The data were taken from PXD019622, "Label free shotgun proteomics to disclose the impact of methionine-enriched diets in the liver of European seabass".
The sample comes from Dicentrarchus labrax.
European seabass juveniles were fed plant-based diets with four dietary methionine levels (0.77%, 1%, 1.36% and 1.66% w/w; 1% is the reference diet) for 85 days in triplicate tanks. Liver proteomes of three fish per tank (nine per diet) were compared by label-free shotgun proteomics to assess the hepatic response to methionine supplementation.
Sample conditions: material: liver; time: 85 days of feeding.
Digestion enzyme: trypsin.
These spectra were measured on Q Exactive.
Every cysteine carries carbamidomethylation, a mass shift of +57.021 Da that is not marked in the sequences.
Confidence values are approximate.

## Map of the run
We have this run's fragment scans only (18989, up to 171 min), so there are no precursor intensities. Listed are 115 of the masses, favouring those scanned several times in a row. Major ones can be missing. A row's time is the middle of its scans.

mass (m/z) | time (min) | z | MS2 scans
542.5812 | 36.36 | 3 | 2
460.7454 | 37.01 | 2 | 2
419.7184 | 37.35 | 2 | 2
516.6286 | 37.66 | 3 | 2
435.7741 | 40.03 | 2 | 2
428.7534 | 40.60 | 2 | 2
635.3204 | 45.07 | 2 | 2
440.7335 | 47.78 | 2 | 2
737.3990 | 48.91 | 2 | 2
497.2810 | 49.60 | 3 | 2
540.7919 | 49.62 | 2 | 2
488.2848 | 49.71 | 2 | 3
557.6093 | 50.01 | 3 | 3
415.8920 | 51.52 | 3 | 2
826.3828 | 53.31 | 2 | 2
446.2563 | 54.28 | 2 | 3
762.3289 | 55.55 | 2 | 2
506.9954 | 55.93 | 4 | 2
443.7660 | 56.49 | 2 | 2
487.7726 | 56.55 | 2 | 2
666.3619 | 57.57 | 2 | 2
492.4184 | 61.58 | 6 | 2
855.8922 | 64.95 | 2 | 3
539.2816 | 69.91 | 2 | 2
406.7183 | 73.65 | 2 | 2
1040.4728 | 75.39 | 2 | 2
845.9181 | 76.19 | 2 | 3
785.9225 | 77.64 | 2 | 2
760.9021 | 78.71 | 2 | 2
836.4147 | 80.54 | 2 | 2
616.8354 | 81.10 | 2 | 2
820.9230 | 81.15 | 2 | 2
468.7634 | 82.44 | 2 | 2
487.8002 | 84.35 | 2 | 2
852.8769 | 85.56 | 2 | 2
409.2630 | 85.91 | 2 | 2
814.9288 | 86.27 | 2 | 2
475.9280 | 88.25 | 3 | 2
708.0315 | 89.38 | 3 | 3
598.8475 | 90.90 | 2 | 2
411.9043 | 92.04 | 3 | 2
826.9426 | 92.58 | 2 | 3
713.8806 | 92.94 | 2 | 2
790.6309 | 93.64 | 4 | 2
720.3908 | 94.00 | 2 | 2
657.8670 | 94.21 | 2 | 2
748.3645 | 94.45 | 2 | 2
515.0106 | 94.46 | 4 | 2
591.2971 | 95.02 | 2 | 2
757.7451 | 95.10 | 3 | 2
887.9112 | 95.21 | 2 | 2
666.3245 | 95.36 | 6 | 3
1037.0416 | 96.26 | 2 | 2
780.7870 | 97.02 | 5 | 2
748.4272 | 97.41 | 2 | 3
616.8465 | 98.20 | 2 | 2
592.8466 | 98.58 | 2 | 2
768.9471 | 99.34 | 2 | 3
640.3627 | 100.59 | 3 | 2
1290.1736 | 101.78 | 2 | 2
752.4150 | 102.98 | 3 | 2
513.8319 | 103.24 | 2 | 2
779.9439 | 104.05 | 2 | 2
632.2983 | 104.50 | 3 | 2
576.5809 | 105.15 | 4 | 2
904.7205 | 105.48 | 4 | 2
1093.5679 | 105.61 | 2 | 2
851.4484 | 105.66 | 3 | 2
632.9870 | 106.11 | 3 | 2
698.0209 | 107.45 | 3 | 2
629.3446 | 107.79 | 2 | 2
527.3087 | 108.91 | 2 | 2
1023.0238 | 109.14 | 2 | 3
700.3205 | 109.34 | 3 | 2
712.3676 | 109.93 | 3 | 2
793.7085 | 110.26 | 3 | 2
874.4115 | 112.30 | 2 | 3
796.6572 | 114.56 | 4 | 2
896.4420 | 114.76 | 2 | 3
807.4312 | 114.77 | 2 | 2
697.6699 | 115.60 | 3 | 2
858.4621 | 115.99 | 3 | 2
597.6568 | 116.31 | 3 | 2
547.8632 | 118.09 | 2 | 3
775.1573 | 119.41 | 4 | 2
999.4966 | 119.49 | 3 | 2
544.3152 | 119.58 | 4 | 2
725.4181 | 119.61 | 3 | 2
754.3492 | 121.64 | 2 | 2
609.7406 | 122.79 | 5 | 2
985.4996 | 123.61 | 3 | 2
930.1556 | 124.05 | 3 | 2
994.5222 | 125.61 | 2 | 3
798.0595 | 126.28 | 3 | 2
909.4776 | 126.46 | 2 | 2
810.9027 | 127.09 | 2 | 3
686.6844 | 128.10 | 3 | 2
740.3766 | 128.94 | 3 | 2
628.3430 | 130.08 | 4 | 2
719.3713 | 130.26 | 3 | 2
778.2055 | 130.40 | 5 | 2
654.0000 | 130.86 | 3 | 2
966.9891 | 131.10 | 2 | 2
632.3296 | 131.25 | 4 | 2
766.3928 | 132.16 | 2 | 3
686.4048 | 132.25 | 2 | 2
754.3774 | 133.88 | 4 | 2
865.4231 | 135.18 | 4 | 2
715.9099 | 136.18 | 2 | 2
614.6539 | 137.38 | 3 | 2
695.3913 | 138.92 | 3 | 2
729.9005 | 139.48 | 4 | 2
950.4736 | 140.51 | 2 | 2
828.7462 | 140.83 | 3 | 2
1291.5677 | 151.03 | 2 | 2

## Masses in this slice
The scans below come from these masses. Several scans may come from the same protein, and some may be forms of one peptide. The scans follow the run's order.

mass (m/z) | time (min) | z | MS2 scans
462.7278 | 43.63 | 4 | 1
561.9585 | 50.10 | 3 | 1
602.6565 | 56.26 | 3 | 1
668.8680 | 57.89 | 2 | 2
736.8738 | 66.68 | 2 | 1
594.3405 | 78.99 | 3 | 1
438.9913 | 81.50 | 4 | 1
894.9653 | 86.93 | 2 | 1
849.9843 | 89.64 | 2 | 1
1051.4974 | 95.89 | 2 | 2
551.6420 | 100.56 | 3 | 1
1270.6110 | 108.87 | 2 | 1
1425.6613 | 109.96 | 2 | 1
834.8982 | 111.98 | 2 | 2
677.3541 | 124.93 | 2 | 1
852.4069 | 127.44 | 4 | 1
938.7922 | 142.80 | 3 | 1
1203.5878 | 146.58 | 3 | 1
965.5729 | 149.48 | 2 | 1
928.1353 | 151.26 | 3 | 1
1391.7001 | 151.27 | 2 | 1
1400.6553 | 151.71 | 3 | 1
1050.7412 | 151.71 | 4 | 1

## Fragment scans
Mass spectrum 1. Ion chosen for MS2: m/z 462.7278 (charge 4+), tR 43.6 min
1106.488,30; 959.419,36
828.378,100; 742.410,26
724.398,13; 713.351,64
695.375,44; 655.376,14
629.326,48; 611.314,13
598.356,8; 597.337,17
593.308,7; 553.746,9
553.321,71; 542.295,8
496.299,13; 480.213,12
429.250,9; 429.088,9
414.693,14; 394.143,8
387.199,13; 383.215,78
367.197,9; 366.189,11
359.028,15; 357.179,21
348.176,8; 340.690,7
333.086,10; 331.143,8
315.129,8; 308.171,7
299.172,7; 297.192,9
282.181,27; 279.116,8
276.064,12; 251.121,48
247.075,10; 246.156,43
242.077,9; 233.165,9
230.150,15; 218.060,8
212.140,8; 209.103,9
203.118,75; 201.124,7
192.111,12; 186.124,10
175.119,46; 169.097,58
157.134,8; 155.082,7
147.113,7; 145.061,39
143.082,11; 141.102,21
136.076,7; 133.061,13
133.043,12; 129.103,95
Peak identities:
133.043	imm. C(cam)
141.102	int(PA-CO)
145.061	b2
169.097	int(PA)
175.119	y1
192.111	y3++
209.103	int(HA)
212.140	int(TK-H2O)
218.060	int(CG)
230.150	int(TK)
246.156	y2
247.075	int(MD)
251.121	int(FM-CO)
276.064	int(DC)
279.116	int(FM)
282.181	int(PAI)
297.192	int(KPA)
308.171	int(GIH)
315.129	b4-H2O
331.143	int(CGI)
333.086	int(DCG)
357.179	y6++
366.189	y3-NH3
383.215	y3
394.143	int(FMD)
414.693	y7++
429.250	int(PAIF)
480.213	y8++
496.299	y4
553.321	y5
553.746	y9++
611.314	b7-H2O
629.326	b7
713.351	y6
724.398	b8-H2O
742.410	b8
828.378	y7
959.419	y8
1106.488	y9
Sequence: SGSTKPAIFMDCGIHAR (confidence 0.99)
Source protein: Carboxypeptidase B1 (tissue) (A0A8C4EG06)

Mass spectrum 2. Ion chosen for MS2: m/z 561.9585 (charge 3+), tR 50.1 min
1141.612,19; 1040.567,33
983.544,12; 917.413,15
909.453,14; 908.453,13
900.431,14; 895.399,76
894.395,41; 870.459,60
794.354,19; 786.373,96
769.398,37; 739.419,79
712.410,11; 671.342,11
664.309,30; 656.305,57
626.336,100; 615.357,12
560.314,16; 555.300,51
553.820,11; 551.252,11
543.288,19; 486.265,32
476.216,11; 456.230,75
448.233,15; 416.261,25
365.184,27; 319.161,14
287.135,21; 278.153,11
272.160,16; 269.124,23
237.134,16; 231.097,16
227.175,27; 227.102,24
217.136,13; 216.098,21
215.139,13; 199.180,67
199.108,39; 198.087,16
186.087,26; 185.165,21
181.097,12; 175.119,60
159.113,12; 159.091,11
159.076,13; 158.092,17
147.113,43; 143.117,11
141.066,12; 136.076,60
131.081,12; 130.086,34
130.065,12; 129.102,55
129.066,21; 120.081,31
Peak identities:
131.081	a2
141.066	b2-H2O
158.092	y1-NH3
159.076	b2
175.119	y1
269.124	b3-H2O
272.160	int(TGL)
278.153	y5++
287.135	b3
456.230	y4
555.300	y5
626.336	y6
739.419	y7
870.459	y8
983.544	y9
1040.567	y10
1141.612	y11
Sequence: ASQAGQTGLMLAVSHGR (confidence 0.99)
Source protein: KN motif and ankyrin repeat domains 1a (kank1a, A0A8C4NVT8)
Likely co-fragmented peptide: RTVEGQDMLYQSMK, 3+, precursor 562.60. Ions: y1 147.113, y3 365.184, b4 486.265, b5 543.288, y5 656.305, b6 671.342, b7 786.373, y7 900.431, b8 917.413

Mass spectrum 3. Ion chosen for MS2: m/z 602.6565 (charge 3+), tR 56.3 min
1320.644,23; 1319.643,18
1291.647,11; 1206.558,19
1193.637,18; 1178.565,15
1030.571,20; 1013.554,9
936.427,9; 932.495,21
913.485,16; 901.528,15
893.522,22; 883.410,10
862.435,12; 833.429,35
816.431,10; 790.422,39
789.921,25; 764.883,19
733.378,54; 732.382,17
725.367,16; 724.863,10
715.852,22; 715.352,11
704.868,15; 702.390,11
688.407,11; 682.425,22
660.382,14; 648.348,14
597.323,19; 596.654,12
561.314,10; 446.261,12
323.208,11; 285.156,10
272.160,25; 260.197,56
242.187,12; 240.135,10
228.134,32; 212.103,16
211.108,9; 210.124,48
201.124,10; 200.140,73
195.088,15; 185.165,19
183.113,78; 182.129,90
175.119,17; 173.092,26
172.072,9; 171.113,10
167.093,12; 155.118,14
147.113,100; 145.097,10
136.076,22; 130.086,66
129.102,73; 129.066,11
Peak identities:
129.102	y1-H2O
130.086	y1-NH3
136.076	imm. Y
147.113	y1
171.113	int(IG)
172.072	int(GN)
183.113	int(TV-H2O)
200.140	a2
201.124	int(TV)
210.124	b2-H2O
211.108	b2-NH3
228.134	b2
242.187	y2-H2O
260.197	y2
285.156	int(IGN)
323.208	b3-H2O
596.654	p-H2O+++
597.323	y10++
688.407	y6
704.868	y12++
715.352	b13-H2O++
724.863	y13-NH3++
725.367	y13-NH3++ isotope
733.378	y13++
764.883	b14-H2O++
789.921	y14++
790.422	y14++ isotope
901.528	y8
1013.554	y9-NH3
1030.571	y9
1193.637	y10
Sequence: QVIGNTYEGRPMTVLK (confidence 0.99)
Source protein: Carboxypeptidase B1 (tissue) (A0A8C4EG06)

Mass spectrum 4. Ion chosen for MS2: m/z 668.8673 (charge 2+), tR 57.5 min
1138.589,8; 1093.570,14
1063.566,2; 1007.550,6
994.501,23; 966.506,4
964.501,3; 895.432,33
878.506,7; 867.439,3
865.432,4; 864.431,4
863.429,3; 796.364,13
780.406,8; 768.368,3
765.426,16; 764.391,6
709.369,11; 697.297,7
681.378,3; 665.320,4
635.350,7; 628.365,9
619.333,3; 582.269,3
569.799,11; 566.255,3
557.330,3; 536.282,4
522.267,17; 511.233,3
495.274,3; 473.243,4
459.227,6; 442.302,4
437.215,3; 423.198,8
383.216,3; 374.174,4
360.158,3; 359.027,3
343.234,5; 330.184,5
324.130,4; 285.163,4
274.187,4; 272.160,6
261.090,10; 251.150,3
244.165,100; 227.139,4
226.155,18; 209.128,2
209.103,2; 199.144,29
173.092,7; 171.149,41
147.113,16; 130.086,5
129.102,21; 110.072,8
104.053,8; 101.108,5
Peak identities:
101.108	imm. K
104.053	imm. M
110.072	imm. H
129.102	y1-H2O
130.086	y1-NH3
147.113	y1
171.149	a2
199.144	b2
209.103	int(HA)
226.155	y2-H2O
227.139	y2-NH3
244.165	y2
251.150	int(LH)
261.090	int(ME)
324.130	int(HAD)
330.184	b3
343.234	y3
360.158	int(VME)
374.174	int(MEL)
383.216	y7++
423.198	int(HADV)
437.215	int(LHAD)
442.302	y4
459.227	b4
473.243	int(VMEL)
495.274	y9-H2O++
511.233	int(MELH)
557.330	y5
569.799	y10++
619.333	y11++
628.365	y6
681.378	a6
709.369	b6
765.426	y7
780.406	b7
867.439	a8
878.506	y8
895.432	b8
966.506	a9
994.501	b9
1007.550	y9
1093.570	b10
1138.589	y10
Sequence: VVMELHADVVPK (confidence 0.99)
Source protein: Peptidyl-prolyl cis-trans isomerase (ppiaa, A0A8P4GLS2)

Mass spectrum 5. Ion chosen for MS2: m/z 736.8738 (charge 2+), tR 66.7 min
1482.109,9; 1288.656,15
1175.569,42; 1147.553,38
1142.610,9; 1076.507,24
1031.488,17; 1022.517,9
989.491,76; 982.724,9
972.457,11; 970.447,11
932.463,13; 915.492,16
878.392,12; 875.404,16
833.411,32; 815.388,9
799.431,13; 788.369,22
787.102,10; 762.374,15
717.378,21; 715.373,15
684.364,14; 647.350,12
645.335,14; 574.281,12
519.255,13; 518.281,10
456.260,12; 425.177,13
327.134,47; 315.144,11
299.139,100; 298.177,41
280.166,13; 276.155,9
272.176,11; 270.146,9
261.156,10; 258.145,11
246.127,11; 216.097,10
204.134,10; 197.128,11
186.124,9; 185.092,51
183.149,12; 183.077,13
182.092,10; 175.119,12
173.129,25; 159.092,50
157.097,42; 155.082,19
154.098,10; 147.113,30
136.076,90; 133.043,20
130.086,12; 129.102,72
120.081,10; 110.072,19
Peak identities:
129.102	y1-H2O
130.086	y1-NH3
147.113	y1
157.097	a2
159.092	imm. W
185.092	b2
258.145	y2-H2O
276.155	y2
280.166	b3-H2O
298.177	b3
518.281	y4
717.378	y6
932.463	y8
972.457	y9-NH3
989.491	y9
1175.569	y10
1288.656	y11
Sequence: SPLWGSQAQEIEK (confidence 0.99)
Source protein: Paralemmin-3 (palm3, A0A8P4G6N9)
Likely co-fragmented peptide: YYAGWADKWEGK, 2+, precursor 737.34. Ions: y2 204.134, b2 327.134, y4 519.255, y5 647.350, y6 762.374, y7 833.411, y10 1147.553

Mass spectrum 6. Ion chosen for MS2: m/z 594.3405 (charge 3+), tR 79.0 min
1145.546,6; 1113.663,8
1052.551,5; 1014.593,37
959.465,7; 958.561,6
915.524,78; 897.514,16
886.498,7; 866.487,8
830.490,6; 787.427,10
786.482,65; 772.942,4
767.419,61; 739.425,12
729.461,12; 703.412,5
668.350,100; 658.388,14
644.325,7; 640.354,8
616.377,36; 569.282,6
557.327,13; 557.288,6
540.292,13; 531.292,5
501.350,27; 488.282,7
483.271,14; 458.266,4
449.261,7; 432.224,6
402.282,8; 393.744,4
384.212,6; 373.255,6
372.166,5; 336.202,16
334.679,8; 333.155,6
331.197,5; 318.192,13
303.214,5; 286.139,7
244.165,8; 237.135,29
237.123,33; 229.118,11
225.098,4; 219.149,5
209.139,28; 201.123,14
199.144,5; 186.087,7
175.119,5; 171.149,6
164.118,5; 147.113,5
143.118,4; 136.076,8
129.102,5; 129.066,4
Peak identities:
129.102	y1-H2O
147.113	y1
171.149	int(VV-CO)
186.087	int(GQ)
199.144	int(VV)
201.123	int(VE-CO)
209.139	a2
229.118	int(VE)
237.135	b2
286.139	int(VEG)
303.214	y2
318.192	b3-H2O
333.155	int(FGQ)
334.679	b6++
336.202	b3
384.212	b7++
393.744	y7++
402.282	y3
432.224	int(VFGQ)
449.261	y8-H2O++
458.266	y8++
483.271	b4
501.350	y4
540.292	b5
616.377	y5
640.354	a6
668.350	b6
729.461	y6
739.425	a7
767.419	b7
772.942	y14++
786.482	y7
866.487	b8
897.514	y8-H2O
915.524	y8
1014.593	y9
1052.551	b10
1113.663	y10
Sequence: HVVFGQVVEGLDVVRK (confidence 0.99)
Source protein: Peptidyl-prolyl cis-trans isomerase (ppiaa, A0A8P4GLS2)

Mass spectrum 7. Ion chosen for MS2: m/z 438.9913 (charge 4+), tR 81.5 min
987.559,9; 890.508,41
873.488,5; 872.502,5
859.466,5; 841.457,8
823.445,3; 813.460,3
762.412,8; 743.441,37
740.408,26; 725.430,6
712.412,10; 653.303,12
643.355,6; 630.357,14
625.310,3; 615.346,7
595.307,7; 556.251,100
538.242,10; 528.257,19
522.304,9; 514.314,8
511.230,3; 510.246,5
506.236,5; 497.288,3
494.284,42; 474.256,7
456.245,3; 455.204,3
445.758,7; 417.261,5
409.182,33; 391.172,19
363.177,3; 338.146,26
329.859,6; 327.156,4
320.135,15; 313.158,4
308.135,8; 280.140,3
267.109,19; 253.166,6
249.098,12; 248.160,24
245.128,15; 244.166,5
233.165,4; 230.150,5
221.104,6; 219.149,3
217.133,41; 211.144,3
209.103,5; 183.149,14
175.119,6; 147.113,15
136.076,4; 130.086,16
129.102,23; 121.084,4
Peak identities:
129.102	y1-H2O
130.086	y1-NH3
147.113	y1
183.149	int(PL-CO)
209.103	int(HA)
211.144	int(PL)
217.133	int(FP-CO)
230.150	y2-H2O
245.128	int(FP)
248.160	y2
249.098	b2-H2O
267.109	b2
280.140	int(HAA)
320.135	b3-H2O
327.156	b6++
329.859	y8+++
338.146	b3
391.172	b4-H2O
409.182	b4
417.261	int(FIR)
445.758	y7++
456.245	y4-H2O
474.256	y4
494.284	y8++
514.314	int(PFIR)
528.257	a5
538.242	b5-H2O
556.251	b5
625.310	a6
630.357	y5
653.303	b6
725.430	y6-H2O
740.408	int(PFIRPE)
743.441	y6
872.502	y7-H2O
873.488	y7-NH3
890.508	y7
987.559	y8
Sequence: EHAAFPLPFIRPETK (confidence 0.99)
Source protein: Glycine cleavage system P protein (gldc, A0A8C4I757)

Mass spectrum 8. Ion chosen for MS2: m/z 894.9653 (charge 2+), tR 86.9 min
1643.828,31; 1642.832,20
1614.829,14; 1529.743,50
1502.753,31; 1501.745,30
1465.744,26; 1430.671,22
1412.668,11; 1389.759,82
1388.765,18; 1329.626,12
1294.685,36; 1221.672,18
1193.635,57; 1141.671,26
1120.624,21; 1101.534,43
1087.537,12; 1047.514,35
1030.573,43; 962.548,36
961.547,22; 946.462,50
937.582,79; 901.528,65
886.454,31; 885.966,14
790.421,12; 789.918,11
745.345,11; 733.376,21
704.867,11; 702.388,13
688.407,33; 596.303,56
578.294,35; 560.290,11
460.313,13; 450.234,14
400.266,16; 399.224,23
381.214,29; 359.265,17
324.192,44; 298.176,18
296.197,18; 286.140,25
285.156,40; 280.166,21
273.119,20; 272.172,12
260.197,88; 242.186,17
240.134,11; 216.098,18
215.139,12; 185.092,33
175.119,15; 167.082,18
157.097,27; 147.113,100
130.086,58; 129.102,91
Compared with scan 3, the neutral mass is about 17.03 Da lighter. Recurring here: scan 3's y2, y6, y8, y9, y10, y12++, y13++ and y14++.
Peak identities:
129.102	y1-H2O
130.086	y1-NH3
147.113	y1
216.098	int(NT)
242.186	y2-H2O
260.197	y2
273.119	int(GNT)
285.156	int(IGN)
296.197	a3
324.192	b3
359.265	y3
381.214	b4
460.313	y4
578.294	b6-H2O
596.303	b6
688.407	y6
704.867	y12++
733.376	y13++
789.918	y14++
790.421	y14++ isotope
885.966	p-H2O++
886.454	p-NH3++
901.528	y8
1030.573	y9
1101.534	b10
1193.635	y10
1294.685	y11
1329.626	b12
1412.668	b13-H2O
1430.671	b13
1465.744	y13
1501.745	a14
1502.753	a14 isotope
1529.743	b14
1614.829	a15
1642.832	b15
1643.828	b15 isotope
Sequence: [Gln->pyro-Glu]-QVIGNTYEGRPMTVLK (confidence 0.99)
Source protein: Carboxypeptidase B1 (tissue) (A0A8C4EG06)

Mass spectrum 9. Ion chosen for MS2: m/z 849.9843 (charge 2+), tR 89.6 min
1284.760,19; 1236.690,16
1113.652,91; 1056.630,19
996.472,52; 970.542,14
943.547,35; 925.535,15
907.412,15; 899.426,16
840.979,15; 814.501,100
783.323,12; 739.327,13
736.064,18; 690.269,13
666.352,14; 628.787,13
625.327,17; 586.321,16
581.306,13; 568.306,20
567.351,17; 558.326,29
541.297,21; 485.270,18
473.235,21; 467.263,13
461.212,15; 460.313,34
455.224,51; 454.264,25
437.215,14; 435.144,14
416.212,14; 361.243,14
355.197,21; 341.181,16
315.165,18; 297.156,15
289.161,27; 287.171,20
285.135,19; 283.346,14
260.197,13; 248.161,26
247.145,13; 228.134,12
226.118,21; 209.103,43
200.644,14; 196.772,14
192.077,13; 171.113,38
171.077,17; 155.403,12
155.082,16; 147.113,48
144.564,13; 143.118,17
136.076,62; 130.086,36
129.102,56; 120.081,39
Peak identities: none
Sequence: unknown

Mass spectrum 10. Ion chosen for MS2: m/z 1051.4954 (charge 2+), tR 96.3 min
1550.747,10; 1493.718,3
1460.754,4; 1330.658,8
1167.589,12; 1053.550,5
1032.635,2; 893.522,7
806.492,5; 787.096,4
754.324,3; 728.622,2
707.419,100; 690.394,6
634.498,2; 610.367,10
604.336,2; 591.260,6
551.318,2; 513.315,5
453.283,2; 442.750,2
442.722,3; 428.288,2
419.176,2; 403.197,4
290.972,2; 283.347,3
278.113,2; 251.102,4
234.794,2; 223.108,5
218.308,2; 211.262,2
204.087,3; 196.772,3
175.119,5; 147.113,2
Peak identities:
175.119	y1
223.108	a2
251.102	b2
278.113	int(YN)
403.197	b4-H2O
513.315	y4
591.260	b6-H2O
610.367	y5
690.394	y6-NH3
707.419	y6
754.324	b7-H2O
806.492	y7
893.522	y8
1053.550	y9
1167.589	y10
1330.658	y11
1493.718	y12
1550.747	y13
Sequence: SYIGMGYYNCSVPPPIQR (confidence 0.99)
Source protein: Glycine cleavage system P protein (gldc, A0A8C4I757)

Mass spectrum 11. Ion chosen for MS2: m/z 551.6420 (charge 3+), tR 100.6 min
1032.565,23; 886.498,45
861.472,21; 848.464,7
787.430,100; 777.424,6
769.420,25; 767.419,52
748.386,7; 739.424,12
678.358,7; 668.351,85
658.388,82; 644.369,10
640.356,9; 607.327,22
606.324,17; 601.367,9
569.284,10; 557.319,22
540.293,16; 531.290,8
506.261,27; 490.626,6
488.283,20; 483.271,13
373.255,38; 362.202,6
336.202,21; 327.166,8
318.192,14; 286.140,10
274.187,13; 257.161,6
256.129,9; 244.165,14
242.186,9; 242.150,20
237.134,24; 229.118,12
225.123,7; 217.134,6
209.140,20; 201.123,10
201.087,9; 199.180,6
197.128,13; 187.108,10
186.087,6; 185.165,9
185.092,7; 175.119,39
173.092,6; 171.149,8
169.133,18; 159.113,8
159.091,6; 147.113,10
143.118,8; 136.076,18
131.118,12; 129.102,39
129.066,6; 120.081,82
Against scan 6, the neutral mass is about 128.10 Da lighter. Recurring here: that scan's b2, b3, b4, b5, b6 and b7. Moved by the same mass: that scan's y2 to 175.119 (y1 here), y3 to 274.187 (y2 here), y4 to 373.255 (y3 here), y5 to 488.283 (y4 here), y6 to 601.367 (y5 here).
Peak identities:
120.081	imm. F
175.119	y1
186.087	int(GQ)
201.123	int(VE-CO)
209.140	a2
229.118	int(VE)
237.134	b2
257.161	y2-NH3
274.187	y2
286.140	int(VEG)
318.192	b3-H2O
336.202	b3
373.255	y3
483.271	b4
488.283	y4
540.293	b5
557.319	y10++
601.367	y5
640.356	a6
658.388	y6
668.351	b6
739.424	a7
767.419	b7
769.420	y7-H2O
787.430	y7
886.498	y8
Sequence: HVVFGQVVEGLDVVR (confidence 0.99)
Source protein: Peptidyl-prolyl cis-trans isomerase (ppiaa, A0A8P4GLS2)

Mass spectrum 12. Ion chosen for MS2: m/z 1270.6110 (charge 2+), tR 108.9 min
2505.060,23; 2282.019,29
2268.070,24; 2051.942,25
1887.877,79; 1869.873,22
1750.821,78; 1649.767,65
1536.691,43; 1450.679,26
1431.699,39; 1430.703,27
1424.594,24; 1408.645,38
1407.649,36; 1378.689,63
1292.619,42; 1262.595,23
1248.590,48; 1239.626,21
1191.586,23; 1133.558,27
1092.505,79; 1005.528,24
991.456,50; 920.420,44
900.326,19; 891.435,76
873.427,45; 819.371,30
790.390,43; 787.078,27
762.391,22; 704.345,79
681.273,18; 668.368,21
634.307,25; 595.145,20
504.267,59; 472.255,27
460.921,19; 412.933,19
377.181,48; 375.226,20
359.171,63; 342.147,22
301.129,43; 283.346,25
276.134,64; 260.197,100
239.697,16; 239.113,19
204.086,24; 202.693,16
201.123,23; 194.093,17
Peak identities:
201.123	int(TV)
239.113	int(HT)
260.197	y2
276.134	b2
301.129	int(YH)
359.171	b3-H2O
375.226	y3
377.181	b3
472.255	b4-H2O
504.267	y4
704.345	y6
762.391	a6
790.390	b6
819.371	y7
873.427	b7-H2O
891.435	b7
920.420	y8
991.456	y9
1092.505	y10
1133.558	b9
1248.590	b10
1292.619	y12
1407.649	y13
1408.645	y13 isotope
1430.703	b12-H2O
1431.699	b12-H2O isotope
1536.691	y14
1649.767	y15
1750.821	y16
1869.873	y17-H2O
1887.877	y17
Sequence: FQTIYHTLEDTVTATDAEEDLK (confidence 0.99)
Source protein: Protein kinase C and casein kinase substrate in neurons 2 (pacsin2, A0A8C4ISG3)

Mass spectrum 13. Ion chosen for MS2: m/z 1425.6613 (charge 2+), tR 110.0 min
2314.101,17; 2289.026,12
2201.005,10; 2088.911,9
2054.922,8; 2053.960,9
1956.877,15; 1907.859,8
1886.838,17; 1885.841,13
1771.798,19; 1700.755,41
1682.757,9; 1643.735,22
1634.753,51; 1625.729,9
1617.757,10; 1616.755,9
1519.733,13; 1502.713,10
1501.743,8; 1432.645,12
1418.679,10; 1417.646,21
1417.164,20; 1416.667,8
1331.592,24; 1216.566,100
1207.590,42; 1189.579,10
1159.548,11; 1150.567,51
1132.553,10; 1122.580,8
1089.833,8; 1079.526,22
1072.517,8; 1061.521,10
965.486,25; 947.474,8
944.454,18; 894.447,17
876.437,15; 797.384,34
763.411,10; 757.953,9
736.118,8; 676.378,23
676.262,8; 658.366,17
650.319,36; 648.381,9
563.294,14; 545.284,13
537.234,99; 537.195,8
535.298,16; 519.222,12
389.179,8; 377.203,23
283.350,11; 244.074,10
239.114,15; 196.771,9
Peak identities:
239.114	b2
377.203	y3
519.222	y4-H2O
535.298	a6
537.234	y4
545.284	b6-H2O
563.294	b6
648.381	a7
650.319	y5
658.366	b7-H2O
676.378	b7
763.411	b8
797.384	y6
876.437	b9-H2O
894.447	b9
944.454	y7
947.474	b10-H2O
965.486	b10
1061.521	b11-H2O
1072.517	y8
1079.526	b11
1122.580	a12
1132.553	b12-H2O
1150.567	b12
1159.548	y9
1189.579	b13-H2O
1207.590	b13
1216.566	y10
1331.592	y11
1416.667	p-H2O++
1417.164	p-H2O++ isotope
1418.679	b15
1432.645	y12
1502.713	b16-NH3
1519.733	b16
1616.755	b17-H2O
1617.757	b17-H2O isotope
1625.729	y14-H2O
1634.753	b17
1643.735	y14
1682.757	y15-H2O
1700.755	y15
1771.798	y16
1885.841	y17
1886.838	y17 isotope
1956.877	y18
2201.005	b22
2314.101	b23
Sequence: HTGPGILSMANAGPNTN[Deamidated]GSQFFICTEK (confidence 0.99)
Source protein: Peptidyl-prolyl cis-trans isomerase (ppiaa, A0A8P4GLS2)

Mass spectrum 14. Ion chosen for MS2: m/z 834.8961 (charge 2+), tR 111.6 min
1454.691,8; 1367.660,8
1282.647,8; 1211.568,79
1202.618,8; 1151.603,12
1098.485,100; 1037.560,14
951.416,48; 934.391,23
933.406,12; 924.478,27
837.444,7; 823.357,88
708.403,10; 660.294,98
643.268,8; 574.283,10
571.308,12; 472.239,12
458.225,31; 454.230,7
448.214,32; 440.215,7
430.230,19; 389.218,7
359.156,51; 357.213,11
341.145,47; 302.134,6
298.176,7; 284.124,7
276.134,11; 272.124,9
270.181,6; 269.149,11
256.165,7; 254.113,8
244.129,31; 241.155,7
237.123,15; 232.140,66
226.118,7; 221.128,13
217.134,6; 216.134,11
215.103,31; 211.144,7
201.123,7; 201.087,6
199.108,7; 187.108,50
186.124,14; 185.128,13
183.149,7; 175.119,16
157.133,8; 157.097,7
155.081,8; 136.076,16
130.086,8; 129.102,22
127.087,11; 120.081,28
Peak identities:
120.081	imm. F
129.102	int(GV-CO)
136.076	imm. Y
157.097	int(GV)
175.119	y1
187.108	a2
215.103	b2
226.118	int(VSG-H2O)
232.140	y2
244.129	int(VSG)
270.181	int(GVL)
276.134	int(FQ)
284.124	b3-H2O
302.134	b3
341.145	b4-H2O
357.213	int(SGVL)
359.156	b4
389.218	int(LFQ)
430.230	a5
440.215	b5-H2O
448.214	y4
458.225	b5
571.308	b6
643.268	y6-NH3
660.294	y6
823.357	y7
933.406	y8-H2O
934.391	y8-NH3
951.416	y8
1098.485	y9
1211.568	y10
1367.660	y12
1454.691	y13
Sequence: DVSGVLFQYPDTDGR (confidence 0.99)
Source protein: Glycine cleavage system P protein (gldc, A0A8C4I757)

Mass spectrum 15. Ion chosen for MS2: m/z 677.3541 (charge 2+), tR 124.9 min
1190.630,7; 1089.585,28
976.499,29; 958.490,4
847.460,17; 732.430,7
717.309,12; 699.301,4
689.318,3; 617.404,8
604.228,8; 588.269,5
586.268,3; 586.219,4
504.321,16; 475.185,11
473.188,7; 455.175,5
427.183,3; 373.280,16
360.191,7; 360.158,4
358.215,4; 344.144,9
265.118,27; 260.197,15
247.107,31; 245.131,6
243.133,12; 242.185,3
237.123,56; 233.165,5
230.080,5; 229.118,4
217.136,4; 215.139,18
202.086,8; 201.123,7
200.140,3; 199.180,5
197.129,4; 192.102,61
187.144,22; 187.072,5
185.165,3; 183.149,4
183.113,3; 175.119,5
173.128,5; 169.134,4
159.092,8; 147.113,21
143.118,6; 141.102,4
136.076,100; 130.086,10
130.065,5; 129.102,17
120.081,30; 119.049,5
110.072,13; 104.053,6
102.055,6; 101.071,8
Peak identities:
104.053	imm. M
129.102	y1-H2O
130.086	y1-NH3
136.076	imm. Y
147.113	y1
187.144	int(TI-CO)
197.129	int(TI-H2O)
201.123	int(DI-CO)
215.139	int(TI)
229.118	int(DI)
237.123	a2
242.185	y2-H2O
247.107	b2-H2O
260.197	y2
265.118	b2
360.191	b3-H2O
373.280	y3
1089.585	y9
Sequence: YTINNDIM[Oxidation]LIK (confidence 0.85)
Source protein: trypsin (LOC127358452, A0A8C4E1Y5)

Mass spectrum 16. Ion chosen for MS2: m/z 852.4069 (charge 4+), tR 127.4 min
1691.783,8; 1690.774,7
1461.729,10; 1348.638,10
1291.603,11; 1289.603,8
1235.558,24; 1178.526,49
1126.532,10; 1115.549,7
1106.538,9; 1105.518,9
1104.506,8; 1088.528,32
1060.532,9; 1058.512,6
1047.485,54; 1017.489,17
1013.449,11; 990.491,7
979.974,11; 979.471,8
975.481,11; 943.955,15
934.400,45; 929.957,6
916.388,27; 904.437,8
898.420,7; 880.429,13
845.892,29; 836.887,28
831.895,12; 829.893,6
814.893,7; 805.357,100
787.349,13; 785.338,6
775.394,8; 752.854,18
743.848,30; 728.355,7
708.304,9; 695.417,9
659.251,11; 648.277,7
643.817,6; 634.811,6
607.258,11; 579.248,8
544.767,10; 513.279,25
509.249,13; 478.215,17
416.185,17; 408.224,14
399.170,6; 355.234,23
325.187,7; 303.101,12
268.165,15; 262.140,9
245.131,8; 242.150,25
Peak identities:
242.150	int(LQ)
245.131	int(LM)
262.140	y2
268.165	int(PVA)
325.187	int(PVAG)
478.215	y4
509.249	b8++
513.279	b4
544.767	b9++
607.258	y5
634.811	b11-H2O++
643.817	b11++
659.251	int(PTESED)
708.304	y6
743.848	b13-H2O++
752.854	b13++
787.349	y7-H2O
805.357	y7
836.887	b14-H2O++
845.892	b14++
880.429	b7
916.388	y8-H2O
934.400	y8
943.955	b16++
979.471	b17++
979.974	b17++ isotope
1017.489	b8
1047.485	y9
1058.512	b19++
1060.532	a9
1088.528	b9
1106.538	b20-NH3++
1178.526	y10
1291.603	y11
1690.774	b14
1691.783	b14 isotope
Sequence: RLQDYGFHAPTMSWPVAGTLMIEPTESEDK (confidence 0.99)
Source protein: Glycine cleavage system P protein (gldc, A0A8C4I757)

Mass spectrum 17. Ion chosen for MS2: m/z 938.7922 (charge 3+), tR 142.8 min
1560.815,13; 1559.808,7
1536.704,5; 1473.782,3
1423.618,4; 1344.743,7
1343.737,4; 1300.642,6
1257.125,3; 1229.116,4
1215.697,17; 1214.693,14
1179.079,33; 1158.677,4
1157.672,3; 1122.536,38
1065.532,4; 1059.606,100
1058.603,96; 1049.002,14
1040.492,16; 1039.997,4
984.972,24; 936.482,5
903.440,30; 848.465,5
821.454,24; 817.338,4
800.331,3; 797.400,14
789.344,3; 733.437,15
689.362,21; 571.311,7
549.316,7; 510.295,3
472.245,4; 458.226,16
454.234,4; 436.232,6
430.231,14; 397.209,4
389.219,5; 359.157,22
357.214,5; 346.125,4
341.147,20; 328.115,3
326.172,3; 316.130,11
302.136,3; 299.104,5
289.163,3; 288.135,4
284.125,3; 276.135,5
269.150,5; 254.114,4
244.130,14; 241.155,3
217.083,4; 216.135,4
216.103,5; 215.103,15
Against scan 14, the neutral mass is about 1145.58 Da heavier. The peaks in common include scan 14's b2, b3, b4, b5 and b6.
Peak identities:
215.103	b2
217.083	int(DT)
244.130	int(VSG)
276.135	int(FQ)
284.125	b3-H2O
302.136	b3
341.147	b4-H2O
357.214	int(SGVL)
359.157	b4
389.219	y3
430.231	a5
458.226	b5
571.311	b6
689.362	y12++
797.400	y14++
821.454	y7
903.440	y16++
936.482	y8
984.972	y17++
1039.997	y18-H2O++
1040.492	y18-NH3++
1049.002	y18++
1065.532	y9
1122.536	y19++
1179.079	y20++
1257.125	y22++
1300.642	y23++
Sequence: DVSGVLFQYPDTDGRVEDFTALVDR (confidence 0.99)
Source protein: Glycine cleavage system P protein (gldc, A0A8C4I757)

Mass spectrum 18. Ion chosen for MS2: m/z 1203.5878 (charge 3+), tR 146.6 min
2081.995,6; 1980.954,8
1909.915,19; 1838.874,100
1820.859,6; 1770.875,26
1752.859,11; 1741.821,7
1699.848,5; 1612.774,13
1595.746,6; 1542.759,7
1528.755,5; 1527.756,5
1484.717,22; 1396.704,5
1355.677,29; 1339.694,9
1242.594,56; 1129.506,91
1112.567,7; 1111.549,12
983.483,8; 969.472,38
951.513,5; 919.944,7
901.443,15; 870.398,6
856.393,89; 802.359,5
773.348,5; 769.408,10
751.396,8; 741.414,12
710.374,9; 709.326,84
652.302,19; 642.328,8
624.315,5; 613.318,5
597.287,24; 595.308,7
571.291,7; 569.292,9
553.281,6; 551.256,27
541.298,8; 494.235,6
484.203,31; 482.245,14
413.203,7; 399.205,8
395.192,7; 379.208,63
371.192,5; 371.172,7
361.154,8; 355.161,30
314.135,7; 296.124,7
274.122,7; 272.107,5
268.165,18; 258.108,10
Peak identities:
258.108	int(EQ)
268.165	int(PLG)
274.122	int(LC)
296.124	int(PES-H2O)
314.135	int(PES)
355.161	int(PEQ)
361.154	int(SLC)
371.172	int(LCP)
371.192	int(QEL)
379.208	y3
399.205	int(PLGM)
413.203	int(PESV)
484.203	int(PEQE)
494.235	y4
551.256	y5
571.291	int(PLGMTA)
597.287	int(PEQEL)
613.318	int(PESVSL)
652.302	y6
709.326	y7
710.374	int(PEQELL)
741.414	a7
751.396	b7-H2O
769.408	b7
856.393	y8
919.944	y16++
951.513	b9-H2O
969.472	y9
1111.549	b10-H2O
1129.506	y10
1242.594	y11
1339.694	b12
1355.677	y12
1396.704	b13
1484.717	y13
1527.756	b14
1528.755	b14 isotope
1595.746	y14-NH3
1612.774	y14
1699.848	b16
1741.821	y15
1752.859	b17-H2O
1770.875	b17
1820.859	y16-H2O
1838.874	y16
1909.915	y17
1980.954	y18
2081.995	y19
Sequence: EVKPESVSLCPLGMTAAPEQELLCIFGTGDFGR (confidence 0.99)
Source protein: STEAP family member 4 (LOC127366687, A0A8C4EMN5)

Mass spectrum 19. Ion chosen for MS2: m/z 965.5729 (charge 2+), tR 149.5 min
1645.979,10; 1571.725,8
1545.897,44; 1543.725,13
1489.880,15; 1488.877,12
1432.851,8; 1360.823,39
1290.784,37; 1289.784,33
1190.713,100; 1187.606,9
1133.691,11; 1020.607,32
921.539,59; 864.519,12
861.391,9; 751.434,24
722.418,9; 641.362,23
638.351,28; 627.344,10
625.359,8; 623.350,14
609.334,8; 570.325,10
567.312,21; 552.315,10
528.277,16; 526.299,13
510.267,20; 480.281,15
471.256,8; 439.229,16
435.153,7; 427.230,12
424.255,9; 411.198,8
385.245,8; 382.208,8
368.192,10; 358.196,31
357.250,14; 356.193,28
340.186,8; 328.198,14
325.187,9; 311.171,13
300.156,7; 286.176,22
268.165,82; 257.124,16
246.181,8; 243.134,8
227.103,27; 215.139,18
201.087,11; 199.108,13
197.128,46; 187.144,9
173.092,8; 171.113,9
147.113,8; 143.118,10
Peak identities:
143.118	int(AV-CO)
147.113	y1
171.113	int(AV)
173.092	int(TA)
187.144	a2
197.128	b2-H2O
215.139	b2
246.181	y2
257.124	int(GGAA)
268.165	b3-H2O
286.176	b3
357.250	a4
385.245	b4
424.255	b5-H2O
480.281	y4
552.315	b7-H2O
567.312	y5
570.325	b7
623.350	b8-H2O
638.351	y6
641.362	b8
722.418	b9-H2O
751.434	y7
864.519	y8
921.539	y9
1020.607	y10
1133.691	y11
1190.713	y12
1289.784	y13
1290.784	y13 isotope
1360.823	y14
1432.851	b17-H2O
1488.877	y16
1489.880	y16 isotope
1545.897	y17
Sequence: ITAVGGAAVGLVGLLASSFVK (confidence 0.99)
Source protein: Monocarboxylate transporter 10 (slc16a10, A0A8P4KS96)

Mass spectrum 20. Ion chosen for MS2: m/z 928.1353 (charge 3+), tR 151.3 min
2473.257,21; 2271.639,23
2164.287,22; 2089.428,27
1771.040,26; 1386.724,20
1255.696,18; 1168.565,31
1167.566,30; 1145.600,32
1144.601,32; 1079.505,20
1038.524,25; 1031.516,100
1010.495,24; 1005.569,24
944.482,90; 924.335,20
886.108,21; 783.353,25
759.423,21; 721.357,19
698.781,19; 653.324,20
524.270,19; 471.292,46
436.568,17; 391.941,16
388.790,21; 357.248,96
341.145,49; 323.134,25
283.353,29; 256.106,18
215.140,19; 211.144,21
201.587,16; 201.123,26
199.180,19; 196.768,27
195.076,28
Peak identities:
201.123	int(TV)
211.144	int(PL)
341.145	b3-H2O
357.248	y3
471.292	y4
524.270	int(PPETV)
783.353	b7
944.482	y8
1031.516	y9
1079.505	b10-H2O
1144.601	y10
1145.600	y10 isotope
1386.724	y12
Sequence: ETQPPETVQSWIELLSGETWNPLK (confidence 0.90)
Source protein: a variant or close relative of Golgi phosphoprotein 3 (GOLPH3, A0A8P4K988)

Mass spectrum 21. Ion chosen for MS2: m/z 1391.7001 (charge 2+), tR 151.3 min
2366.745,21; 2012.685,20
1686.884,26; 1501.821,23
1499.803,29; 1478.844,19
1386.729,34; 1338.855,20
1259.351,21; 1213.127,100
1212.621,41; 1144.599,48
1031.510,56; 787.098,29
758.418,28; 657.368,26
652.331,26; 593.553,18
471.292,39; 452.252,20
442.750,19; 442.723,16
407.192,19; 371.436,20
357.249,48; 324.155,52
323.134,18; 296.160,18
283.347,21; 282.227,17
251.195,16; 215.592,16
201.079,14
The same neutral mass as scan 20, at another charge and at about the same time. Recurring here: that scan's y3, y4, y9, y10 and y12.
Peak identities:
324.155	int(PPE)
357.249	y3
471.292	y4
652.331	int(PPETVQ)
657.368	y5
758.418	y6
1031.510	y9
1144.599	y10
1212.621	y21++
1213.127	y21++ isotope
1386.729	y12
1499.803	y13
Sequence: ETQPPETVQSWIELLSGETWNPLK (confidence 0.90)
Source protein: a variant or close relative of Golgi phosphoprotein 3 (GOLPH3, A0A8P4K988)

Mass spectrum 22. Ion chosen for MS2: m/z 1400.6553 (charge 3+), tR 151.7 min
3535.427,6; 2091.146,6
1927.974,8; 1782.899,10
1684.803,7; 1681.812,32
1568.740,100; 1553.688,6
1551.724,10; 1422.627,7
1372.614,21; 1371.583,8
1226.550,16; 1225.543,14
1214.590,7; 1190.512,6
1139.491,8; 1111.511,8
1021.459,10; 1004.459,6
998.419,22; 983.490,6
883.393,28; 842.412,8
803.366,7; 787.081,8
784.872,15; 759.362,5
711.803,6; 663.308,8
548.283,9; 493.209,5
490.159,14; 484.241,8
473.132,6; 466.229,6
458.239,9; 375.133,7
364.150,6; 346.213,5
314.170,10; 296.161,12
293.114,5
Peak identities:
296.161	b3-H2O
314.170	b3
346.213	int(VFV)
375.133	int(DQM)
458.239	int(PVFN)
484.241	b5-H2O
490.159	int(DQMD)
493.209	int(MDVF)
548.283	y4
663.308	y5
784.872	y13++
883.393	y7
998.419	y8
1111.511	y9
1139.491	b11
1225.543	y10
1226.550	y10 isotope
1371.583	b13
1372.614	y11
1551.724	y13-NH3
1553.688	b15-H2O
1568.740	y13
1681.812	y14
1927.974	y16
Sequence: EALSTYGSDSQMTSLLDQMDVFVLPVFNIDGYDYTHK (confidence 0.90)
Source protein: Carboxypeptidase B1 (tissue) (A0A8C4EG06)

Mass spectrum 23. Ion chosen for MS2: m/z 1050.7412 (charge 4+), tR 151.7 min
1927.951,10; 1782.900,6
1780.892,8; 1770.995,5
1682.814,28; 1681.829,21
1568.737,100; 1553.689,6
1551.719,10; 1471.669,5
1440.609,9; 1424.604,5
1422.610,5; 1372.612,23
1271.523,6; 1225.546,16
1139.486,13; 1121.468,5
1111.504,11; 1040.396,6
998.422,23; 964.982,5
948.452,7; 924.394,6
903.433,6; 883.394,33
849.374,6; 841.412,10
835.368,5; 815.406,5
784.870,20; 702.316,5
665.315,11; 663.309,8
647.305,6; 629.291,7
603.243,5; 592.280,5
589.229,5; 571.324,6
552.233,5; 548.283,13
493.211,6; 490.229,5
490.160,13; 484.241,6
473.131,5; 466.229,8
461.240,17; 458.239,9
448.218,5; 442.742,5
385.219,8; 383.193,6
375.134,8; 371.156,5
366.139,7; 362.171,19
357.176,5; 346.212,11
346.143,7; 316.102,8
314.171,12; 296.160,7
The same neutral mass as scan 22, at another charge and at about the same time. Recurring here: that scan's y8, y9, y10, y11, y13, y13++, y14 and y16.
Peak identities:
296.160	b3-H2O
314.171	b3
346.143	int(MDV)
346.212	int(VFV)
357.176	int(LDQ)
362.171	int(DVF)
375.134	int(DQM)
383.193	b4-H2O
385.219	y3
458.239	int(PVFN)
461.240	int(DVFV)
484.241	b5-H2O
490.160	int(DQMD)
490.229	int(FNID)
493.211	int(MDVF)
548.283	y4
571.324	int(PVFNI)
647.305	b6-H2O
663.309	y5
665.315	b6
784.870	y13++
841.412	y14++
883.394	y7
924.394	b9
998.422	y8
1111.504	y9
1121.468	b11-H2O
1139.486	b11
1225.546	y10
1372.612	y11
1551.719	y13-NH3
1553.689	b15-H2O
1568.737	y13
1681.829	y14
1780.892	y15
1927.951	y16
Sequence: EALSTYGSDSQMTSLLDQMDVFVLPVFNIDGYDYTHK (confidence 0.90)
Source protein: Carboxypeptidase B1 (tissue) (A0A8C4EG06)

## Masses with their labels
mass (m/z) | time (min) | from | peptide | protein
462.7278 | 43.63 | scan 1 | SGSTKPAIFMDCGIHAR | Carboxypeptidase B1 (tissue) (A0A8C4EG06)
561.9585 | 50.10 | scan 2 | ASQAGQTGLMLAVSHGR | kank1a
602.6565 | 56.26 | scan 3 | QVIGNTYEGRPMTVLK | Carboxypeptidase B1 (tissue) (A0A8C4EG06)
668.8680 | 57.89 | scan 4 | VVMELHADVVPK | ppiaa
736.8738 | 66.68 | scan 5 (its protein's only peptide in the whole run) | SPLWGSQAQEIEK | palm3 (rests on one peptide)
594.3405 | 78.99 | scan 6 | HVVFGQVVEGLDVVRK | ppiaa
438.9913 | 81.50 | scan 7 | EHAAFPLPFIRPETK | gldc
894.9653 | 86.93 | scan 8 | [Gln->pyro-Glu]-QVIGNTYEGRPMTVLK | Carboxypeptidase B1 (tissue) (A0A8C4EG06)
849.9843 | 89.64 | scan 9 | unknown | -
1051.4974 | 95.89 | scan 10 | SYIGMGYYNCSVPPPIQR | gldc
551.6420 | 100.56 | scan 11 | HVVFGQVVEGLDVVR | ppiaa
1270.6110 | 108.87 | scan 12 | FQTIYHTLEDTVTATDAEEDLK | pacsin2
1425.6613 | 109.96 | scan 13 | HTGPGILSMANAGPNTN[Deamidated]GSQFFICTEK | ppiaa
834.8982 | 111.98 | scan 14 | DVSGVLFQYPDTDGR | gldc
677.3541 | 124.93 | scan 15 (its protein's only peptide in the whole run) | YTINNDIM[Oxidation]LIK | trypsin (A0A8C4E1Y5) (rests on one peptide)
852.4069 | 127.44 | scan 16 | RLQDYGFHAPTMSWPVAGTLMIEPTESEDK | gldc
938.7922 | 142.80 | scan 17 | DVSGVLFQYPDTDGRVEDFTALVDR | gldc
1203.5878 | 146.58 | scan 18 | EVKPESVSLCPLGMTAAPEQELLCIFGTGDFGR | STEAP family member 4 (A0A8C4EMN5)
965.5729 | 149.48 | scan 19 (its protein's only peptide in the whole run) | ITAVGGAAVGLVGLLASSFVK | slc16a10 (rests on one peptide)
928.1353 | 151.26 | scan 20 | ETQPPETVQSWIELLSGETWNPLK | a variant or close relative of GOLPH3
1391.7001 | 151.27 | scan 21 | ETQPPETVQSWIELLSGETWNPLK | a variant or close relative of GOLPH3
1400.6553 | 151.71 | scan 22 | EALSTYGSDSQMTSLLDQMDVFVLPVFNIDGYDYTHK | Carboxypeptidase B1 (tissue) (A0A8C4EG06)
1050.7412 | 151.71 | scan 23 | EALSTYGSDSQMTSLLDQMDVFVLPVFNIDGYDYTHK | Carboxypeptidase B1 (tissue) (A0A8C4EG06)

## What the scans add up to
- Scans 1, 3, 8, 22 and 23: 3 peptides of Carboxypeptidase B1 (tissue) (A0A8C4EG06). These scans cover residues 174-189, 194-210 and 224-260 of its 449 residues.
- Scans 4, 6, 11 and 13: 4 peptides of Peptidyl-prolyl cis-trans isomerase (ppiaa, A0A8P4GLS2). These scans cover residues 20-31, 92-118 and 126-141 of its 165 residues.
- Scans 7, 10, 14, 16 and 17: 5 peptides of Glycine cleavage system P protein (gldc, A0A8C4I757). These scans cover residues 143-160, 269-293, 895-924 and 978-992 of its 1030 residues.